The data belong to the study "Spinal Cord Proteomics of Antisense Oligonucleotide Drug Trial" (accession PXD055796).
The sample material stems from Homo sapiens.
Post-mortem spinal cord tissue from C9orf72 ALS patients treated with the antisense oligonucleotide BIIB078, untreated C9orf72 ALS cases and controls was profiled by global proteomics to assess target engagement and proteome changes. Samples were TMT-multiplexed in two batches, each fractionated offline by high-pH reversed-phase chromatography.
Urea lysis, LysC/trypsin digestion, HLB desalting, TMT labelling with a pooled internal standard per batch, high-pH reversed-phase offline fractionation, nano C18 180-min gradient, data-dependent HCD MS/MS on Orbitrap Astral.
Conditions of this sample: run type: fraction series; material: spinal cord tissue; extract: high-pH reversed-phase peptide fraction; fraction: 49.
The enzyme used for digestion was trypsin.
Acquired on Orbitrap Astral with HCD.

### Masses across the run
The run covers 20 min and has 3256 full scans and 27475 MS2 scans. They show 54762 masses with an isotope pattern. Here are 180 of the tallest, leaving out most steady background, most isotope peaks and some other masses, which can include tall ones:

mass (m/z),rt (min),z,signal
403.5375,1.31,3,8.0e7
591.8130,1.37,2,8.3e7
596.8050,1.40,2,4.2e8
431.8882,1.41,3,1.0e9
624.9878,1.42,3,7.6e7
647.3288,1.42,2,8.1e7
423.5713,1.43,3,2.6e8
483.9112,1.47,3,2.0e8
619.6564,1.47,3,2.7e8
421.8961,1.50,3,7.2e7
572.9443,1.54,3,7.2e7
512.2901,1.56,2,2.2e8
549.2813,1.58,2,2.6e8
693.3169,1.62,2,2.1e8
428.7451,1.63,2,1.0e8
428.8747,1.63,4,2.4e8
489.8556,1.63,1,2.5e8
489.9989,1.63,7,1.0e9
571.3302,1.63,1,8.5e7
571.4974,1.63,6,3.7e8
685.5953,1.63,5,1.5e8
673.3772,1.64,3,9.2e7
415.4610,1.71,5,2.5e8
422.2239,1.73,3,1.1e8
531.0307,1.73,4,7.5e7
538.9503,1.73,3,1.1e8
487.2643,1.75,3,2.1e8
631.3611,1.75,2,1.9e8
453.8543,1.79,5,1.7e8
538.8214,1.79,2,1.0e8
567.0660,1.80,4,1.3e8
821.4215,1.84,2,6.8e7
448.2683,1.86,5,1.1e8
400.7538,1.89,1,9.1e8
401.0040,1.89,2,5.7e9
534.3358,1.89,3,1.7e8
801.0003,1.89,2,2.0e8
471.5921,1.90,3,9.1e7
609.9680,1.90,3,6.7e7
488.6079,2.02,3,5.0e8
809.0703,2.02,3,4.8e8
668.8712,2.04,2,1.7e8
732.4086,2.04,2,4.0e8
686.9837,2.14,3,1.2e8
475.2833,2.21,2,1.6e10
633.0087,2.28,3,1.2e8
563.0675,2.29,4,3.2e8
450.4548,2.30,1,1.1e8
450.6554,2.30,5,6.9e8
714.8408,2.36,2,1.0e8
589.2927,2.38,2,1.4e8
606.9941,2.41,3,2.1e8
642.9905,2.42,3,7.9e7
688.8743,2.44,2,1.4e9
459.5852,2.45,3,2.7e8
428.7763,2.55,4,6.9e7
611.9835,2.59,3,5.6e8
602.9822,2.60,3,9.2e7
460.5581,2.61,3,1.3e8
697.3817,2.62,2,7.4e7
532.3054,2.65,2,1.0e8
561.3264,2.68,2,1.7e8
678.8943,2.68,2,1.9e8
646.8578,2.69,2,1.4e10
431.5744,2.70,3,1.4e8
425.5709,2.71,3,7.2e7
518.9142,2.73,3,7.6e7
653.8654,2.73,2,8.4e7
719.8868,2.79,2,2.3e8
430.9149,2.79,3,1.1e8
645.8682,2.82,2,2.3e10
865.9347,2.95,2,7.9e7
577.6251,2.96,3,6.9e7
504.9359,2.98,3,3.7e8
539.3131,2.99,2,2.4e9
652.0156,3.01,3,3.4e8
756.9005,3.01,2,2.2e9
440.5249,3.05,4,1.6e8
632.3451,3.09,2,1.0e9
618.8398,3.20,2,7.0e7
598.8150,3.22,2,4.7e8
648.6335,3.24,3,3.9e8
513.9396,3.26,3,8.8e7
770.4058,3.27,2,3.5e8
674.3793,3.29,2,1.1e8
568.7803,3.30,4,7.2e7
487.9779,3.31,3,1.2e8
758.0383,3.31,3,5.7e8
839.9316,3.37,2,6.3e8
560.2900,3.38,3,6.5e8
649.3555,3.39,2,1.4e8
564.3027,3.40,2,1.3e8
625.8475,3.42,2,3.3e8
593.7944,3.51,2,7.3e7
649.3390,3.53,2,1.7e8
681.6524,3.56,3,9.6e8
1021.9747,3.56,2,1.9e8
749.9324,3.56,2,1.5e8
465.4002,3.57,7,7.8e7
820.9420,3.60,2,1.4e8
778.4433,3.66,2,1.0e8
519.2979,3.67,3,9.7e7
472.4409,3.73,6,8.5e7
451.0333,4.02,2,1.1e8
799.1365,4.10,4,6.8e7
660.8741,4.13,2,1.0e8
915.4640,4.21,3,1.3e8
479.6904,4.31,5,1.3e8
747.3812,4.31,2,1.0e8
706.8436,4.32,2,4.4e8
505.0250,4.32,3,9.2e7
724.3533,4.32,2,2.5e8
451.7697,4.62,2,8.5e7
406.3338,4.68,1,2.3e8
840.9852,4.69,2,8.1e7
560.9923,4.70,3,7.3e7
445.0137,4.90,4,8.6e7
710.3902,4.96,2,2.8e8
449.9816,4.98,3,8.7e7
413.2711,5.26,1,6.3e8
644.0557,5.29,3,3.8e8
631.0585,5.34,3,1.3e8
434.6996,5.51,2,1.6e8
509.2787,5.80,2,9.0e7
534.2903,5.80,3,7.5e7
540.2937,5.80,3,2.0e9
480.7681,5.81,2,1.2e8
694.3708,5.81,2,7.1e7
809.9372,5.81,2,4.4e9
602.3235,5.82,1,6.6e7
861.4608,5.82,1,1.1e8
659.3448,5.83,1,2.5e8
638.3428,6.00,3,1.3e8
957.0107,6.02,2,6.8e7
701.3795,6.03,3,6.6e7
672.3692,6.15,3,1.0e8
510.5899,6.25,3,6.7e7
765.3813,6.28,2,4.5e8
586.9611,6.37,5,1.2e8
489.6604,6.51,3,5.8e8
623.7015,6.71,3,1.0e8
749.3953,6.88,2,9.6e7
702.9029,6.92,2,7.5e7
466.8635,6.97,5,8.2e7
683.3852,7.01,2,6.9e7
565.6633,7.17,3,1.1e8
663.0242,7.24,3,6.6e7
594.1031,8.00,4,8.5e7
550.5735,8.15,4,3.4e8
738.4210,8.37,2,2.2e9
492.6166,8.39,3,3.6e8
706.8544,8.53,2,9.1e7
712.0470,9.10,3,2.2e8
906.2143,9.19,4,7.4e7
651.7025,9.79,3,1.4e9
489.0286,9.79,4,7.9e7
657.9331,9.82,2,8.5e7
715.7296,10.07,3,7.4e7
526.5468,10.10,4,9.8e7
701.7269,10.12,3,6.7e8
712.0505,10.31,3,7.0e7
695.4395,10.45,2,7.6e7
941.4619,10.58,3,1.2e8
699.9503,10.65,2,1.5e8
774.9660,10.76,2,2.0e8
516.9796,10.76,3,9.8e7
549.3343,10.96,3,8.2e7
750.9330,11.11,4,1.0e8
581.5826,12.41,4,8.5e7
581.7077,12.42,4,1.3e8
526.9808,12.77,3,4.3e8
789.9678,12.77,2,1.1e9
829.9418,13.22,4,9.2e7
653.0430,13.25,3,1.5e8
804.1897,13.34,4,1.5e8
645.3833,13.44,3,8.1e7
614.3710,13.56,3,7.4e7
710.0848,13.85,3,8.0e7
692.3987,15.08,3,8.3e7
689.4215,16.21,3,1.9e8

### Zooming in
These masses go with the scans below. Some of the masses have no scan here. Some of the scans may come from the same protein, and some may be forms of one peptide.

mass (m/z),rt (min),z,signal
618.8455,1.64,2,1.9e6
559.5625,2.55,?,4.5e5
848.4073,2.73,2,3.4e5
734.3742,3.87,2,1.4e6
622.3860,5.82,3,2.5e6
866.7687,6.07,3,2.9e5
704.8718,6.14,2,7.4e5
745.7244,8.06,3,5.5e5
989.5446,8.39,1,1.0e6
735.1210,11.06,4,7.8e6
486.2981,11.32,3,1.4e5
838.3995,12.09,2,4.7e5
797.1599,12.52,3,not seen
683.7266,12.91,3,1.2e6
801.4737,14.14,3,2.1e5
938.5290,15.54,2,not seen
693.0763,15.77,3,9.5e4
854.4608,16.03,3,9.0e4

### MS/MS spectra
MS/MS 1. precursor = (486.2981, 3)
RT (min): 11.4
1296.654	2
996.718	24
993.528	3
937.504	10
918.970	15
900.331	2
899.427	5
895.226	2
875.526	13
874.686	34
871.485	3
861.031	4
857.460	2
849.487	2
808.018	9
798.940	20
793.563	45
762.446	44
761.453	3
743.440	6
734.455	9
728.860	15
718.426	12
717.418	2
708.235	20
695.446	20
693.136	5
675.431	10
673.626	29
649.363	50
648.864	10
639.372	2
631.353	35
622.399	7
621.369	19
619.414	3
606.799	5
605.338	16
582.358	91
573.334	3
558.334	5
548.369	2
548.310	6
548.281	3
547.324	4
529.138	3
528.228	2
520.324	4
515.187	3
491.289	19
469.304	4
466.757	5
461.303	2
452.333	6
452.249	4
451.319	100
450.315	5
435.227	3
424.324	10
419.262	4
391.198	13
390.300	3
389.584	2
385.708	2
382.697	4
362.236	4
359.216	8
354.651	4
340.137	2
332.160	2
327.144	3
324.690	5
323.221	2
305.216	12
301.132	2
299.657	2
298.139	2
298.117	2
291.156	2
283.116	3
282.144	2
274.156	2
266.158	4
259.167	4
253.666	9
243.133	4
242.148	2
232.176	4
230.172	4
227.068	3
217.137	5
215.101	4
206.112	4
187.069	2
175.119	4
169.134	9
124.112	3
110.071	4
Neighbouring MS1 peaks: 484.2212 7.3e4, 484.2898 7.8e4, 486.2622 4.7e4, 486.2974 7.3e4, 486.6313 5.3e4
Peptide: (tmtpro)-WGTLLMK(tmtpro) (0.95)
Interpreted peaks:
  305.216 intact tag
  451.319 y1
  491.289 b1
  520.324 a2
  548.310 b2
  582.358 y2
  621.369 a3
  631.353 b3-H2O
  649.363 b3
  695.446 y3
  734.455 a4
  762.446 b4
  875.526 b5

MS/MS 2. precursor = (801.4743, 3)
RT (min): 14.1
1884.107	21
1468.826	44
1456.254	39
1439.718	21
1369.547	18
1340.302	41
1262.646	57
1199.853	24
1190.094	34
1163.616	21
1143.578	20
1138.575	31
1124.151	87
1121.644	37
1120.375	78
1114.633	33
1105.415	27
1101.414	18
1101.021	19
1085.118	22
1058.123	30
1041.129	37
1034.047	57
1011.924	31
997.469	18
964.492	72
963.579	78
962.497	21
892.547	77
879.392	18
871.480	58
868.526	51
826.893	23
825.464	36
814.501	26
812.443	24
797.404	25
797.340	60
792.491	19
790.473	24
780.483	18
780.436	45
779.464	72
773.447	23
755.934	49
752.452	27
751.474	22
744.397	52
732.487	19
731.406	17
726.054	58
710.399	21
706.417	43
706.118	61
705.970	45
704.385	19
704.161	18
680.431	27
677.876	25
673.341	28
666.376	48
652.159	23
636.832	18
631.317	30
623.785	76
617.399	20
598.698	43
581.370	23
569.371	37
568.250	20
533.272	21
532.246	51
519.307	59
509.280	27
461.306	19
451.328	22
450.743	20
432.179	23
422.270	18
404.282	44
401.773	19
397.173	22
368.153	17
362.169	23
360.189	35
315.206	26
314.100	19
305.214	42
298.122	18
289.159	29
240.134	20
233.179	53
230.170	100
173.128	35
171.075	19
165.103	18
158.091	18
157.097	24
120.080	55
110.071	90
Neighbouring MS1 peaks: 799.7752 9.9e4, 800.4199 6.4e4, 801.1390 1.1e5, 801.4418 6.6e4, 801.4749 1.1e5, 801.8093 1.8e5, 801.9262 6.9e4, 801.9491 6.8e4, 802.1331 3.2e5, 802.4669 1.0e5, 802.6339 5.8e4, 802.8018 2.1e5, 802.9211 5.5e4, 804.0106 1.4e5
Peptide: (tmtpro)-VDFILLK(tmtpro)YGLVGGEGGR picked at isotope +1 (0.99)
Interpreted peaks:
  120.080 Imm-F
  158.091 y1-NH3
  289.159 y3
  305.214 intact tag
  404.282 b1
  519.307 b2
  532.246 y6
  631.317 y7
  666.376 b3
  744.397 y8
  779.464 b4
  792.491 b8-NH3²⁺
  868.526 y14²⁺
  892.547 b5
  964.492 y10

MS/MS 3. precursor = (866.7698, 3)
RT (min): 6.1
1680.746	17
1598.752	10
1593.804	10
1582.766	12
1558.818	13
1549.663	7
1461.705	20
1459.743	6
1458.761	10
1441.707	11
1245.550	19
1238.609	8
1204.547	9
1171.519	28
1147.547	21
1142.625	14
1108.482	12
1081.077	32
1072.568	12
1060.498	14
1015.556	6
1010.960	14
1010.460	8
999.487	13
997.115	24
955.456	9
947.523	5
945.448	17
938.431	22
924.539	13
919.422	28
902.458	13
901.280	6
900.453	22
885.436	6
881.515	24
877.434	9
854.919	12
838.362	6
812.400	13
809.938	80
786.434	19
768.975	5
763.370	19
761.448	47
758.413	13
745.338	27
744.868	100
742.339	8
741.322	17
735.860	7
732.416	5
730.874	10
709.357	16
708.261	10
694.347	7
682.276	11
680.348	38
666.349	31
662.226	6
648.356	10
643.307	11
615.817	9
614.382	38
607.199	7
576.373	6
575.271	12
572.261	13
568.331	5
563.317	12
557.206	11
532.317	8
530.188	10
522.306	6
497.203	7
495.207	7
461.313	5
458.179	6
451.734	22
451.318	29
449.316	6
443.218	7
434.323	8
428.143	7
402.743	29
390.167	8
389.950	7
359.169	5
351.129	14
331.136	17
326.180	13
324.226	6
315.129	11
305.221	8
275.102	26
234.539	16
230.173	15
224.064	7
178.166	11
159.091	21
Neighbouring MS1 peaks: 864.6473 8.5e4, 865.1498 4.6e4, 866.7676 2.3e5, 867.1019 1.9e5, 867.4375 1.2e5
Peptide: (tmtpro)-RNPDDITNEEYGEFYK(tmtpro) (0.99)
Interpreted peaks:
  443.218 b5-NH3²⁺
  451.318 y1
  451.734 b5²⁺
  461.313 b1
  497.203 int(YGEF)
  614.382 y2
  615.817 b8²⁺
  680.348 b9²⁺
  735.860 b10-H2O²⁺
  744.868 b10²⁺
  761.448 y3
  854.919 b12²⁺
  885.436 b5-NH3
  902.458 b5
  919.422 b13²⁺
  947.523 y5
  1015.556 b6
  1060.498 y15-H2O²⁺

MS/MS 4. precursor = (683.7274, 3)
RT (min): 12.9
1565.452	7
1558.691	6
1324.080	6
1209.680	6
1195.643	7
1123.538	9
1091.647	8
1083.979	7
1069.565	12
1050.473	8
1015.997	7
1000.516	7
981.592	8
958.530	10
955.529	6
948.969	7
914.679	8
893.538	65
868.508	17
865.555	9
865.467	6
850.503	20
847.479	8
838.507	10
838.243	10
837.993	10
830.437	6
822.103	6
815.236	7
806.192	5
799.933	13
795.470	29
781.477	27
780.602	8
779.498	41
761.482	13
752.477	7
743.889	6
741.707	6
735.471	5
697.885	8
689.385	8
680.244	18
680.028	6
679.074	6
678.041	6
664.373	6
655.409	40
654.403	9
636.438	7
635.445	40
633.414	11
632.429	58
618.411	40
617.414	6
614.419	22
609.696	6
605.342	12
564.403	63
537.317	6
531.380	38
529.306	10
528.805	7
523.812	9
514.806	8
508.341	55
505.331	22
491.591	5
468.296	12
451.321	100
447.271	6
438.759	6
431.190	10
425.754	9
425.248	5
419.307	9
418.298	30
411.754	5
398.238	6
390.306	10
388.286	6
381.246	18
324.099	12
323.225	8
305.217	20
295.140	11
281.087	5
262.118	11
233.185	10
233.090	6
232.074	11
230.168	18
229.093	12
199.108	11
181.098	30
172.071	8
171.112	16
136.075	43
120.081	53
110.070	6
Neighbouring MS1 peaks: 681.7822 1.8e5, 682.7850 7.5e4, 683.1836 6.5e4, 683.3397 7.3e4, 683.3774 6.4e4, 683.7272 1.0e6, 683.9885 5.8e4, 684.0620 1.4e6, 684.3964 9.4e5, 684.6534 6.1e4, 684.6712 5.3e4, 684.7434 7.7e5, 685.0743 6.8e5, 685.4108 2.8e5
Peptide: (tmtpro)-LLTFNPTYC(cam)ALK(tmtpro) (0.99)
Interpreted peaks:
  120.081 Imm-F
  136.075 Imm-Y
  171.112 int(PT-CO)
  181.098 int(PT-H2O)
  199.108 int(PT)
  232.074 int(C(cam)A)
  262.118 int(FN)
  324.099 int(YC(cam))
  390.306 a1
  398.238 y4²⁺
  418.298 b1
  451.321 y1
  531.380 b2
  564.403 y2
  614.419 b3-H2O
  618.411 y3-NH3
  632.429 b3
  635.445 y3
  761.482 b4-H2O
  779.498 b4
  795.470 y4
  893.538 b5
  958.530 y5
  1091.647 b7

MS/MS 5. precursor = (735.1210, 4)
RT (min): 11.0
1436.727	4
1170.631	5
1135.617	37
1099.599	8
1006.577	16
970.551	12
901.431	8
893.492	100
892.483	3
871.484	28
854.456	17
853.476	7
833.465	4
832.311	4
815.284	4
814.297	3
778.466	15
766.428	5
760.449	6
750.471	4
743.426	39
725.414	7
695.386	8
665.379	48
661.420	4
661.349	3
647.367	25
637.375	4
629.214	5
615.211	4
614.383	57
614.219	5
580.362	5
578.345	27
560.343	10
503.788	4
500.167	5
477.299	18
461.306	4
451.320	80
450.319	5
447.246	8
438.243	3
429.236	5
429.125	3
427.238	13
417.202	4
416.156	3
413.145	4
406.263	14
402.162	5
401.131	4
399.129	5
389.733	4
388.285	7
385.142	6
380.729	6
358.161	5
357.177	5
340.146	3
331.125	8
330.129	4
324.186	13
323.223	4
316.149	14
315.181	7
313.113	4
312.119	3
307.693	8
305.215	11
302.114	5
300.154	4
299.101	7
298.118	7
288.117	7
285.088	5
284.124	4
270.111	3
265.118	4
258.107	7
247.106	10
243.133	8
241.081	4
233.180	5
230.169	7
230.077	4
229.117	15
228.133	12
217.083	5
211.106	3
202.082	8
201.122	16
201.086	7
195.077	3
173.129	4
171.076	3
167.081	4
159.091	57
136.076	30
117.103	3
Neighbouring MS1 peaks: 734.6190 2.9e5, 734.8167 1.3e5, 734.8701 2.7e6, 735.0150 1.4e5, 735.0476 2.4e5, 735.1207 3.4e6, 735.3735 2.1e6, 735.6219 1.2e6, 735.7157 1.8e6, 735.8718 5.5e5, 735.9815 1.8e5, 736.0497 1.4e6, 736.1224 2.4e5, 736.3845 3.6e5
Peptide: (tmtpro)-TATSLDLEWDNSEAEVQEYK(tmtpro) picked at isotope +1 (0.99)
Interpreted peaks:
  136.076 Imm-Y
  159.091 Imm-W
  173.129 int(SL-CO)
  201.086 int(EA)
  201.122 int(SL)
  202.082 int(NS)
  217.083 int(SE)
  228.133 int(VQ)
  229.117 int(LD)
  230.077 int(DN)
  243.133 int(LE)
  258.107 int(QE)
  288.117 int(SEA)
  300.154 int(AEV)
  302.114 int(WD)
  305.215 intact tag
  307.693 y2²⁺
  312.119 int(EAE-H2O)
  313.113 int(NSE-H2O)
  316.149 int(SLD)
  330.129 int(EAE)
  331.125 int(NSE)
  357.177 int(EVQ)
  358.161 int(DLE)
  402.162 int(NSEA)
  406.263 b1
  416.156 int(WDN)
  427.238 y4-H2O²⁺
  429.236 int(SLDL)
  451.320 y1
  477.299 b2
  578.345 b3
  614.383 y2
  647.367 b4-H2O
  665.379 b4
  725.414 y3-H2O
  743.426 y3
  750.471 a5
  760.449 b5-H2O
  778.466 b5
  853.476 y4-H2O
  854.456 y4-NH3
  871.484 y4
  893.492 b6
  901.431 y12²⁺
  970.551 y5
  1006.577 b7
  1099.599 y6
  1135.617 b8
  1170.631 y7
  1436.727 b10

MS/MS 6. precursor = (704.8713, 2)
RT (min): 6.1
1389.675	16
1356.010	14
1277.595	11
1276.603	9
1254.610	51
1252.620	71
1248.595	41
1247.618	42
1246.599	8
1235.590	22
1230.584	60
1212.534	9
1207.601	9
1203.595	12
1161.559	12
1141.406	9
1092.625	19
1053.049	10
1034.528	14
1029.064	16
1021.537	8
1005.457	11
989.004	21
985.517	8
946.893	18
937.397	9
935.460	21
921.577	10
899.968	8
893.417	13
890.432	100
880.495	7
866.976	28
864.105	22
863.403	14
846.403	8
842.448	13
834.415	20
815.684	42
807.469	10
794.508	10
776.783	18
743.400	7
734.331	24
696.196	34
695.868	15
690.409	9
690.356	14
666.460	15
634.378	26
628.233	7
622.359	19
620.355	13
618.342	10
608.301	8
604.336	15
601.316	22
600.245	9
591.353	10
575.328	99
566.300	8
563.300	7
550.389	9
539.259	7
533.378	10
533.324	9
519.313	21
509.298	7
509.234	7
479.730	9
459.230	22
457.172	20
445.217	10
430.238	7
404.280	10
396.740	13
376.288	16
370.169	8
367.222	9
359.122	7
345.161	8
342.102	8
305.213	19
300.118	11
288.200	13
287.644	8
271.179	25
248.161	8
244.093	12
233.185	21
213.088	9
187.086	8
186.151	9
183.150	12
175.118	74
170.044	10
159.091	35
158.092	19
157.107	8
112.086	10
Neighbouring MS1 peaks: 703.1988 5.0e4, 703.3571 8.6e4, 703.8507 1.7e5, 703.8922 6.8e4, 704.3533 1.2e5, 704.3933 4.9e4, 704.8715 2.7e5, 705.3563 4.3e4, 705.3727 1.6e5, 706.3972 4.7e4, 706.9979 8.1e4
Peptide: (tmtpro)-VDAEDTWIR (0.99)
Interpreted peaks:
  112.086 Imm-R-NH3
  157.107 y1-H2O
  158.092 y1-NH3
  159.091 Imm-W
  175.118 y1
  271.179 y2-NH3
  288.200 y2
  305.213 intact tag
  376.288 a1
  404.280 b1
  519.313 b2
  575.328 y4
  690.356 y5
  695.868 p-H2O²⁺
  834.415 b5
  890.432 y7
  935.460 b6
  1005.457 y8

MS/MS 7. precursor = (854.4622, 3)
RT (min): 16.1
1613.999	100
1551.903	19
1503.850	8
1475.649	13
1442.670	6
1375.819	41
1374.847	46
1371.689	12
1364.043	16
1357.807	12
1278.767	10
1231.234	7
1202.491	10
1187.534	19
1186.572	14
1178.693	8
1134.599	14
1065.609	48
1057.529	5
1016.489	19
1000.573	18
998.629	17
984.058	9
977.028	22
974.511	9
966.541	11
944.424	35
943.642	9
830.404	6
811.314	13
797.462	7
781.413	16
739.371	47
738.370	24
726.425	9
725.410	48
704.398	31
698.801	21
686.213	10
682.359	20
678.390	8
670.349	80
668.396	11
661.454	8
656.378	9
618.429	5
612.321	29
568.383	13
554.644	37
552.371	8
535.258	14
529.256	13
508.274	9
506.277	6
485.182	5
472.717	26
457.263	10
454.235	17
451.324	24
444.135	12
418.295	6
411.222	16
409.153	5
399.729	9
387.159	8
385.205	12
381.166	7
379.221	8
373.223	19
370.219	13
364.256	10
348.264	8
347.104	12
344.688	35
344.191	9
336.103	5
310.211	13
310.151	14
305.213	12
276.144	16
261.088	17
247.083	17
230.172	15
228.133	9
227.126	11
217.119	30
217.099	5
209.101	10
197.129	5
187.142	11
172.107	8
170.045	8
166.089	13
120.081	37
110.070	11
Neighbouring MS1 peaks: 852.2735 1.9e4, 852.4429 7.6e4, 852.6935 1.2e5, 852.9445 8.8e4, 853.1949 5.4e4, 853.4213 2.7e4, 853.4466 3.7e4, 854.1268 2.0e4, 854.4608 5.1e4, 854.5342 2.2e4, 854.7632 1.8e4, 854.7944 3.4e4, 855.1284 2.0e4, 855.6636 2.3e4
Peptide: (tmtpro)-SMFC(cam)NLEPVLVQLIHSVNR picked at isotope +1 (0.99)
Interpreted peaks:
  110.070 Imm-H
  120.081 Imm-F
  305.213 intact tag
  310.211 int(PVL)
  364.256 a1
  370.219 y3-H2O
  612.321 y5
  670.349 b3
  725.410 y6
  944.424 b5
  966.541 y8
  1057.529 b6
  1065.609 y9
  1178.693 y10
  1186.572 b7
  1357.807 y12-NH3
  1374.847 y12
  1503.850 y13

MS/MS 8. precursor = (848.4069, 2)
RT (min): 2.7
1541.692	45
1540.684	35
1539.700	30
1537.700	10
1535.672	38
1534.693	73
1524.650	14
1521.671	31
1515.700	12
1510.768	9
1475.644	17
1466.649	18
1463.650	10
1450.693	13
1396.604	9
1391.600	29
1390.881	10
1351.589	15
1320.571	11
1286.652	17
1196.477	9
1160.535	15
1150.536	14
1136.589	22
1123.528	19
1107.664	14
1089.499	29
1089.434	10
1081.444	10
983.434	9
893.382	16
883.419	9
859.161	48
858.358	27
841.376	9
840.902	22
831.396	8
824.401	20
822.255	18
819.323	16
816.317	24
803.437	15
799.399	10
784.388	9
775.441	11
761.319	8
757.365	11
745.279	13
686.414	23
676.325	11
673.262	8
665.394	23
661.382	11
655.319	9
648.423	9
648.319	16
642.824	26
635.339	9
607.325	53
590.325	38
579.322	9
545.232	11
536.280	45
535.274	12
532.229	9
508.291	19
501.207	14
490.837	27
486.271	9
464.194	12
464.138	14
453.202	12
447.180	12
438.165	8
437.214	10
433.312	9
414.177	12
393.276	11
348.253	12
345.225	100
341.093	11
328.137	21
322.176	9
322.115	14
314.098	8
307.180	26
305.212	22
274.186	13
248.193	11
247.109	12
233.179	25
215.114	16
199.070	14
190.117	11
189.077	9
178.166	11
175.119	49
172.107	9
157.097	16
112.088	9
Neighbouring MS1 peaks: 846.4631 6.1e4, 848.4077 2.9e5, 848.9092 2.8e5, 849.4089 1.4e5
Peptide: (tmtpro)-AC(cam)APVGC(cam)SEDLGR (0.99)
Interpreted peaks:
  112.088 Imm-R-NH3
  175.119 y1
  215.114 y2-NH3
  305.212 intact tag
  345.225 y3
  348.253 a1
  414.177 int(PVGC(cam))
  508.291 a2
  536.280 b2
  579.322 a3
  607.325 b3
  676.325 y6
  775.441 a5
  803.437 b5
  819.323 y7-NH3
  893.382 y8
  1089.499 y10
  1160.535 y11
  1320.571 y12
  1351.589 b10

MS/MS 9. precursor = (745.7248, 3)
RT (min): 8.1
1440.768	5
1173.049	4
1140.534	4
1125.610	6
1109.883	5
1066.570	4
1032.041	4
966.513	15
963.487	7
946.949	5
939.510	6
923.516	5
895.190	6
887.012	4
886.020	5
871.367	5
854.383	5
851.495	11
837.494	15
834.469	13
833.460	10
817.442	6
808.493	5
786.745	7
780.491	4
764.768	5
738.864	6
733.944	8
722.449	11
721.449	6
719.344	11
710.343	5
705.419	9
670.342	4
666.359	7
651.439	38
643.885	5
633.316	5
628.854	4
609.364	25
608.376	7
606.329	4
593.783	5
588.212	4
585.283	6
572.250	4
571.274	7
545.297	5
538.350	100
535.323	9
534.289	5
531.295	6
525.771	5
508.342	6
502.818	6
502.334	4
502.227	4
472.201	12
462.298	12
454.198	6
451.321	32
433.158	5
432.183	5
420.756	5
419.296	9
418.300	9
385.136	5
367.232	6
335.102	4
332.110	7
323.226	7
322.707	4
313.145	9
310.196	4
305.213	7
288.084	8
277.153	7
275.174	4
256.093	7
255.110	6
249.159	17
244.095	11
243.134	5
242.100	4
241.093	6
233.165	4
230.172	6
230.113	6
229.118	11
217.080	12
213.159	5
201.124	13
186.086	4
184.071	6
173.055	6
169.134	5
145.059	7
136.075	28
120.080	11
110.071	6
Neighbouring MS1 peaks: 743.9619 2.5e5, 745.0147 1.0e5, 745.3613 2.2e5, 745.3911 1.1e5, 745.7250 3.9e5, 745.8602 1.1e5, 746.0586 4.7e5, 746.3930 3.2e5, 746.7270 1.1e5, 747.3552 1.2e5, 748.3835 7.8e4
Peptide: (tmtpro)-R(cit)FLEDTTDDGELSK(tmtpro) (0.90)
Interpreted peaks:
  120.080 Imm-F
  288.084 int(DDG)
  305.213 intact tag
  332.110 int(TDD)
  433.158 int(DTTD)
  451.321 y1
  462.298 b1
  525.771 b6-NH3²⁺
  534.289 b6²⁺
  538.350 y2
  609.364 b2
  633.316 b8-H2O²⁺
  651.439 y3
  705.419 b3-NH3
  719.344 b10-H2O²⁺
  722.449 b3
  780.491 y4
  834.469 b4-NH3
  837.494 y5
  851.495 b4
  966.513 b5

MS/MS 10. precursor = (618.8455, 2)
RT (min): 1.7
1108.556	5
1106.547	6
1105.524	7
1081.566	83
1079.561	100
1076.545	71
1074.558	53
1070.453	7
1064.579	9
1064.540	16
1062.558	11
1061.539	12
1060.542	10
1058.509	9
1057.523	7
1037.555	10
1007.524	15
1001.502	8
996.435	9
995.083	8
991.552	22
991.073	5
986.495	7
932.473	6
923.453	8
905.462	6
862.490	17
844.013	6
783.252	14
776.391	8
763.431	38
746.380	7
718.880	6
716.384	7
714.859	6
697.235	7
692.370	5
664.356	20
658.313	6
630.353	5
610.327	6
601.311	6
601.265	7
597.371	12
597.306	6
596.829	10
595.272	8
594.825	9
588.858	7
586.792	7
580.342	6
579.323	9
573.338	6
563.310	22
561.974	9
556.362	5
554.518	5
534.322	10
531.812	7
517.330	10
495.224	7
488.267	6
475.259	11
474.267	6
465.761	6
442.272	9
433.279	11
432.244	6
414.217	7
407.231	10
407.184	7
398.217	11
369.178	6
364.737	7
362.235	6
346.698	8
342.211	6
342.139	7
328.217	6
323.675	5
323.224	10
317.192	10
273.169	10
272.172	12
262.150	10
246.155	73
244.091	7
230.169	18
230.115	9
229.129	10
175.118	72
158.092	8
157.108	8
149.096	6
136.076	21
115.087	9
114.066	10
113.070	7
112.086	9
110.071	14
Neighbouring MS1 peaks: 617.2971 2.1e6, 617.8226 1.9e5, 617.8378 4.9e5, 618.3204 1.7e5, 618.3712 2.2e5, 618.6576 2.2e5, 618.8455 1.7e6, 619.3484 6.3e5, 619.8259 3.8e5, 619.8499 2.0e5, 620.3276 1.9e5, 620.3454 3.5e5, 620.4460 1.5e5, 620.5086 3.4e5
Peptide: (tmtpro)-GSNTVVEAR (0.99)
Interpreted peaks:
  112.086 Imm-R-NH3
  157.108 y1-H2O
  158.092 y1-NH3
  175.118 y1
  229.129 y2-NH3
  246.155 y2
  362.235 b1
  474.267 y4
  563.310 b3
  573.338 y5
  610.327 p-NH3²⁺
  664.356 b4
  763.431 b5
  862.490 b6
  991.552 b7
  1062.558 b8

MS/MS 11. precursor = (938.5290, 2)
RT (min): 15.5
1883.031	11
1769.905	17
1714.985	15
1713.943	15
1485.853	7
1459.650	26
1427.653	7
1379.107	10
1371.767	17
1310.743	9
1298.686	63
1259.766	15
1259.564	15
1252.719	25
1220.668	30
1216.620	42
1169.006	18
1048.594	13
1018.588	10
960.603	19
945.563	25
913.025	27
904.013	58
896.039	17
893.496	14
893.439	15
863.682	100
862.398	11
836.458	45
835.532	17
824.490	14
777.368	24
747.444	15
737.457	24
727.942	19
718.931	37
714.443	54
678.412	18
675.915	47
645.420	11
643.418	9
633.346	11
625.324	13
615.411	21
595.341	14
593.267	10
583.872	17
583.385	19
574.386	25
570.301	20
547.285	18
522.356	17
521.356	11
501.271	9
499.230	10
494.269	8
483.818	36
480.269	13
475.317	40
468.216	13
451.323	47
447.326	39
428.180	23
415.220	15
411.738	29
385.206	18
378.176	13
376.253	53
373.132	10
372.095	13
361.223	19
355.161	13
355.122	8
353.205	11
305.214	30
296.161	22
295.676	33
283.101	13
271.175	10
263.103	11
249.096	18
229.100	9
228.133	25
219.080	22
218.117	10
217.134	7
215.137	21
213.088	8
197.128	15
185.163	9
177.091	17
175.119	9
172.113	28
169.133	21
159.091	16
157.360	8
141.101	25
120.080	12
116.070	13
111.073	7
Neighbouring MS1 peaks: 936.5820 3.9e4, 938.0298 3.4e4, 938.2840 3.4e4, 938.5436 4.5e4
Peptide: no confident match

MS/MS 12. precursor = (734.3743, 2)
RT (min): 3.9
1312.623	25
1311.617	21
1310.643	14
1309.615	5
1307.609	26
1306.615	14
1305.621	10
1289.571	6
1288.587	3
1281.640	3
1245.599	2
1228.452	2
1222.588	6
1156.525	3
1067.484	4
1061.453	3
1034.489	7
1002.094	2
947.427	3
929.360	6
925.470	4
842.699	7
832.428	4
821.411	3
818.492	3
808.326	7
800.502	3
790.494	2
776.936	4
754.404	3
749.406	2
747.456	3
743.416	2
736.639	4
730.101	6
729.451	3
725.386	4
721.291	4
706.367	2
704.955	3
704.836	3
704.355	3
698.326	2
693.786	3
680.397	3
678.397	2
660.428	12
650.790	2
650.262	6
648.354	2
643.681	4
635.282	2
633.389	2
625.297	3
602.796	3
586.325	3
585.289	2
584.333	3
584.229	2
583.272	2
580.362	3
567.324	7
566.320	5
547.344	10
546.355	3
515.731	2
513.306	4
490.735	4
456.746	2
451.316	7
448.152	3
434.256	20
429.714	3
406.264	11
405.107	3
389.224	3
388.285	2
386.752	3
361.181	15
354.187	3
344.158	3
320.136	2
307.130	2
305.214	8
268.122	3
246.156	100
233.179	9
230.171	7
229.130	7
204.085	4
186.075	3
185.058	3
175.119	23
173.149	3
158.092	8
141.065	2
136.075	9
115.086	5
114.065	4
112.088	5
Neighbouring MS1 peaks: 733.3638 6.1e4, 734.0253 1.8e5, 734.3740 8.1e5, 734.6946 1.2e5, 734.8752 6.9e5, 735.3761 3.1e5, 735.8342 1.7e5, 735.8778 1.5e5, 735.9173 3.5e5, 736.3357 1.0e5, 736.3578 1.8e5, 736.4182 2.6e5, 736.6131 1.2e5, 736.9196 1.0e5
Peptide: (tmtpro)-ELLSAC(cam)EDAR (0.99)
Interpreted peaks:
  112.088 Imm-R-NH3
  158.092 y1-NH3
  175.119 y1
  229.130 y2-NH3
  246.156 y2
  305.214 intact tag
  344.158 y3-NH3
  361.181 y3
  405.107 int(C(cam)ED)
  406.264 a1
  434.256 b1
  448.152 int(SAC(cam)E)
  547.344 b2
  650.262 y5
  660.428 b3
  721.291 y6
  729.451 b4-H2O
  747.456 b4
  790.494 a5
  808.326 y7
  818.492 b5
  1034.489 y9
  1222.588 b8

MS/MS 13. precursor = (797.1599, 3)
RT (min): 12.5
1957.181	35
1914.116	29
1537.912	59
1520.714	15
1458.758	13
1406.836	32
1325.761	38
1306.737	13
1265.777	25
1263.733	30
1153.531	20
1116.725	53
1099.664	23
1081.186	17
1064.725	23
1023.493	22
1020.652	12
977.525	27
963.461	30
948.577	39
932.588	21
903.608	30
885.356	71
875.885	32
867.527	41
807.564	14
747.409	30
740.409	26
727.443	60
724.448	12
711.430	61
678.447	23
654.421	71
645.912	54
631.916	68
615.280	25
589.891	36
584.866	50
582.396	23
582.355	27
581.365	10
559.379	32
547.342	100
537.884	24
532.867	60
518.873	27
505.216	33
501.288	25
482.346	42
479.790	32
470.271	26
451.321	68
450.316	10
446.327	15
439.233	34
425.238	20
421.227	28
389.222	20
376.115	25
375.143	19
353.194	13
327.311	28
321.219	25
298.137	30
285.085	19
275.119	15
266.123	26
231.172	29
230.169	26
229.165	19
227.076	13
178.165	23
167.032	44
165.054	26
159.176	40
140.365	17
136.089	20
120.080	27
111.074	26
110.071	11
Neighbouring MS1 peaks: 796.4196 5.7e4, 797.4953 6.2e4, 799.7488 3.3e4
Peptide: (tmtpro)-LK(tmtpro)LTPEYLQLMK(tmtpro) (0.98)
Interpreted peaks:
  451.321 y1
  482.346 b3²⁺
  532.867 b4²⁺
  582.355 y2
  645.912 b6²⁺
  727.443 b7²⁺
  1064.725 b4
  1099.664 y6
  1325.761 y8

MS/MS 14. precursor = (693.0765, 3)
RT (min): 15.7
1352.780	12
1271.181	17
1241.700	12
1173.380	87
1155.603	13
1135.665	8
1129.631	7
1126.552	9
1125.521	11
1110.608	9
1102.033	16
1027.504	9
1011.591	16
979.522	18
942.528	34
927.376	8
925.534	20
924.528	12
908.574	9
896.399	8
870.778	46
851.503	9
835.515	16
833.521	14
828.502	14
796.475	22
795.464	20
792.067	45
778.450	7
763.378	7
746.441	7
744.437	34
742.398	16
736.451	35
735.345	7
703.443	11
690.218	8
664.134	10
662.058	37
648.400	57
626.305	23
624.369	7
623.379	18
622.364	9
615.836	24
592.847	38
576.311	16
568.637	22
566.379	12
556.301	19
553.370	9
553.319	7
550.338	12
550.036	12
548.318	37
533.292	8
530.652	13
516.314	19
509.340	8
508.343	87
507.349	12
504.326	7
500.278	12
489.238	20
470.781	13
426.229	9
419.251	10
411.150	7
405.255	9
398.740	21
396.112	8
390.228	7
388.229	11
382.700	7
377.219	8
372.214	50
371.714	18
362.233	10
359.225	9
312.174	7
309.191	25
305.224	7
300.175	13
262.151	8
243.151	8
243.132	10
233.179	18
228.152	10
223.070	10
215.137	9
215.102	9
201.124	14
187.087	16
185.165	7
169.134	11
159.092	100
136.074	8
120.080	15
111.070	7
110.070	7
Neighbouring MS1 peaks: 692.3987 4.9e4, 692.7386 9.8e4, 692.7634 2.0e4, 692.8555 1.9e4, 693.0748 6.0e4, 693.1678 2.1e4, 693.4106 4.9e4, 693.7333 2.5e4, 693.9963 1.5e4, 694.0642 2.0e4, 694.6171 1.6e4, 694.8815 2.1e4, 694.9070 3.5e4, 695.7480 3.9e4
Peptide: (tmtpro)-GWPPLSWLVIDGK(tmtpro) picked at isotope +1 (0.99)
Interpreted peaks:
  159.092 Imm-W
  362.233 b1
  508.343 y2
  548.318 b2
  623.379 y3
  736.451 y4
  835.515 y5
  924.528 b6-H2O
  925.534 b6-H2O iso1
  942.528 b6
  1110.608 b7-H2O
  1241.700 b8

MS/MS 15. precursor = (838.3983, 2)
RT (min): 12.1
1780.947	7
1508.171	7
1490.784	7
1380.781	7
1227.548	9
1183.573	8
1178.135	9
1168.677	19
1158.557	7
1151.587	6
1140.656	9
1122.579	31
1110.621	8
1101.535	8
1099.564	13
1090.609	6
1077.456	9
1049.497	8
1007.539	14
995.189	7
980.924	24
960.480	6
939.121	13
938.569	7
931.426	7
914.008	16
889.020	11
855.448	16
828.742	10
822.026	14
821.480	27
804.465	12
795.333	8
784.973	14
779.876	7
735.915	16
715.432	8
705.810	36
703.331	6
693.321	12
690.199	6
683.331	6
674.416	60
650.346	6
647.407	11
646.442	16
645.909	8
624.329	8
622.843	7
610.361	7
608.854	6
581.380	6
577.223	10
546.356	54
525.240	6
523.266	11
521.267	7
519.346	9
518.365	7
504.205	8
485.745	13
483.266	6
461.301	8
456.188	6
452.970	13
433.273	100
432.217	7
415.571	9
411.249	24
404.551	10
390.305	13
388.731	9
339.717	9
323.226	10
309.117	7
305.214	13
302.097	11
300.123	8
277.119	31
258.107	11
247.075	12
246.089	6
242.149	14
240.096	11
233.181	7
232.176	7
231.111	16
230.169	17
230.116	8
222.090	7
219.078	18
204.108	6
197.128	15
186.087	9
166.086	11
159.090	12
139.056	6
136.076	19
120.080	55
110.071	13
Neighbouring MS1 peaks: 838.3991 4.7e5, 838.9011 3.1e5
Peptide: (tmtpro)-QIQFADDMQEF (0.99)
Interpreted peaks:
  120.080 Imm-F
  166.086 y1
  277.119 y2-H2O
  302.097 int(ADD)
  305.214 intact tag
  433.273 b1
  518.365 a2
  546.356 b2
  674.416 b3
  804.465 b4-NH3
  821.480 b4
  1007.539 b6
  1122.579 b7

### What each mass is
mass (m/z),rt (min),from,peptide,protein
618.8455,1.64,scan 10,(tmtpro)-GSNTVVEAR,SEPTIN4
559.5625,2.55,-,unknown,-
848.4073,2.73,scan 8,(tmtpro)-AC(cam)APVGC(cam)SEDLGR,AZI2
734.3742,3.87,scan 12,(tmtpro)-ELLSAC(cam)EDAR,SPTBN4
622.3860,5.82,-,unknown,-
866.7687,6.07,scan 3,(tmtpro)-RNPDDITNEEYGEFYK(tmtpro),HSP90AA1
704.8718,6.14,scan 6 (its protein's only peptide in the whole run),(tmtpro)-VDAEDTWIR,TNR (rests on one peptide)
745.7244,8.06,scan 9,(tmtpro)-R(cit)FLEDTTDDGELSK(tmtpro),SEPTIN4
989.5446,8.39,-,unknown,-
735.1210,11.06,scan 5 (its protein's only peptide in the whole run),(tmtpro)-TATSLDLEWDNSEAEVQEYK(tmtpro) picked at isotope +1,TNR (rests on one peptide)
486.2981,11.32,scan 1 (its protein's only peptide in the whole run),(tmtpro)-WGTLLMK(tmtpro),ANO10 (rests on one peptide)
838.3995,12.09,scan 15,(tmtpro)-QIQFADDMQEF,AHCYL1
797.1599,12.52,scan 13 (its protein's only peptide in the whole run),(tmtpro)-LK(tmtpro)LTPEYLQLMK(tmtpro),ERLIN2 (rests on one peptide)
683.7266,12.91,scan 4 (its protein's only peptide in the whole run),(tmtpro)-LLTFNPTYC(cam)ALK(tmtpro),UBE4A (rests on one peptide)
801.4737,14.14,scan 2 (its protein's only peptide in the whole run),(tmtpro)-VDFILLK(tmtpro)YGLVGGEGGR picked at isotope +1,TNR (rests on one peptide)
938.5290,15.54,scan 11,unknown,-
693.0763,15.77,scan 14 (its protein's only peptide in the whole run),(tmtpro)-GWPPLSWLVIDGK(tmtpro) picked at isotope +1,DIP2A (rests on one peptide)
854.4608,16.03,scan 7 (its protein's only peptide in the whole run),(tmtpro)-SMFC(cam)NLEPVLVQLIHSVNR picked at isotope +1,VPS35L (rests on one peptide)

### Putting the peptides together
- Scans 2, 5 and 6: 3 peptides of Tenascin-R (TNR, Q92752). These scans cover residues 531-547, 606-625 and 1087-1095 of its 1358 residues.
- Scans 9 and 10: 2 peptides of Septin-4 (SEPTIN4, O43236). These scans cover residues 23-36 and 348-356 of its 478 residues.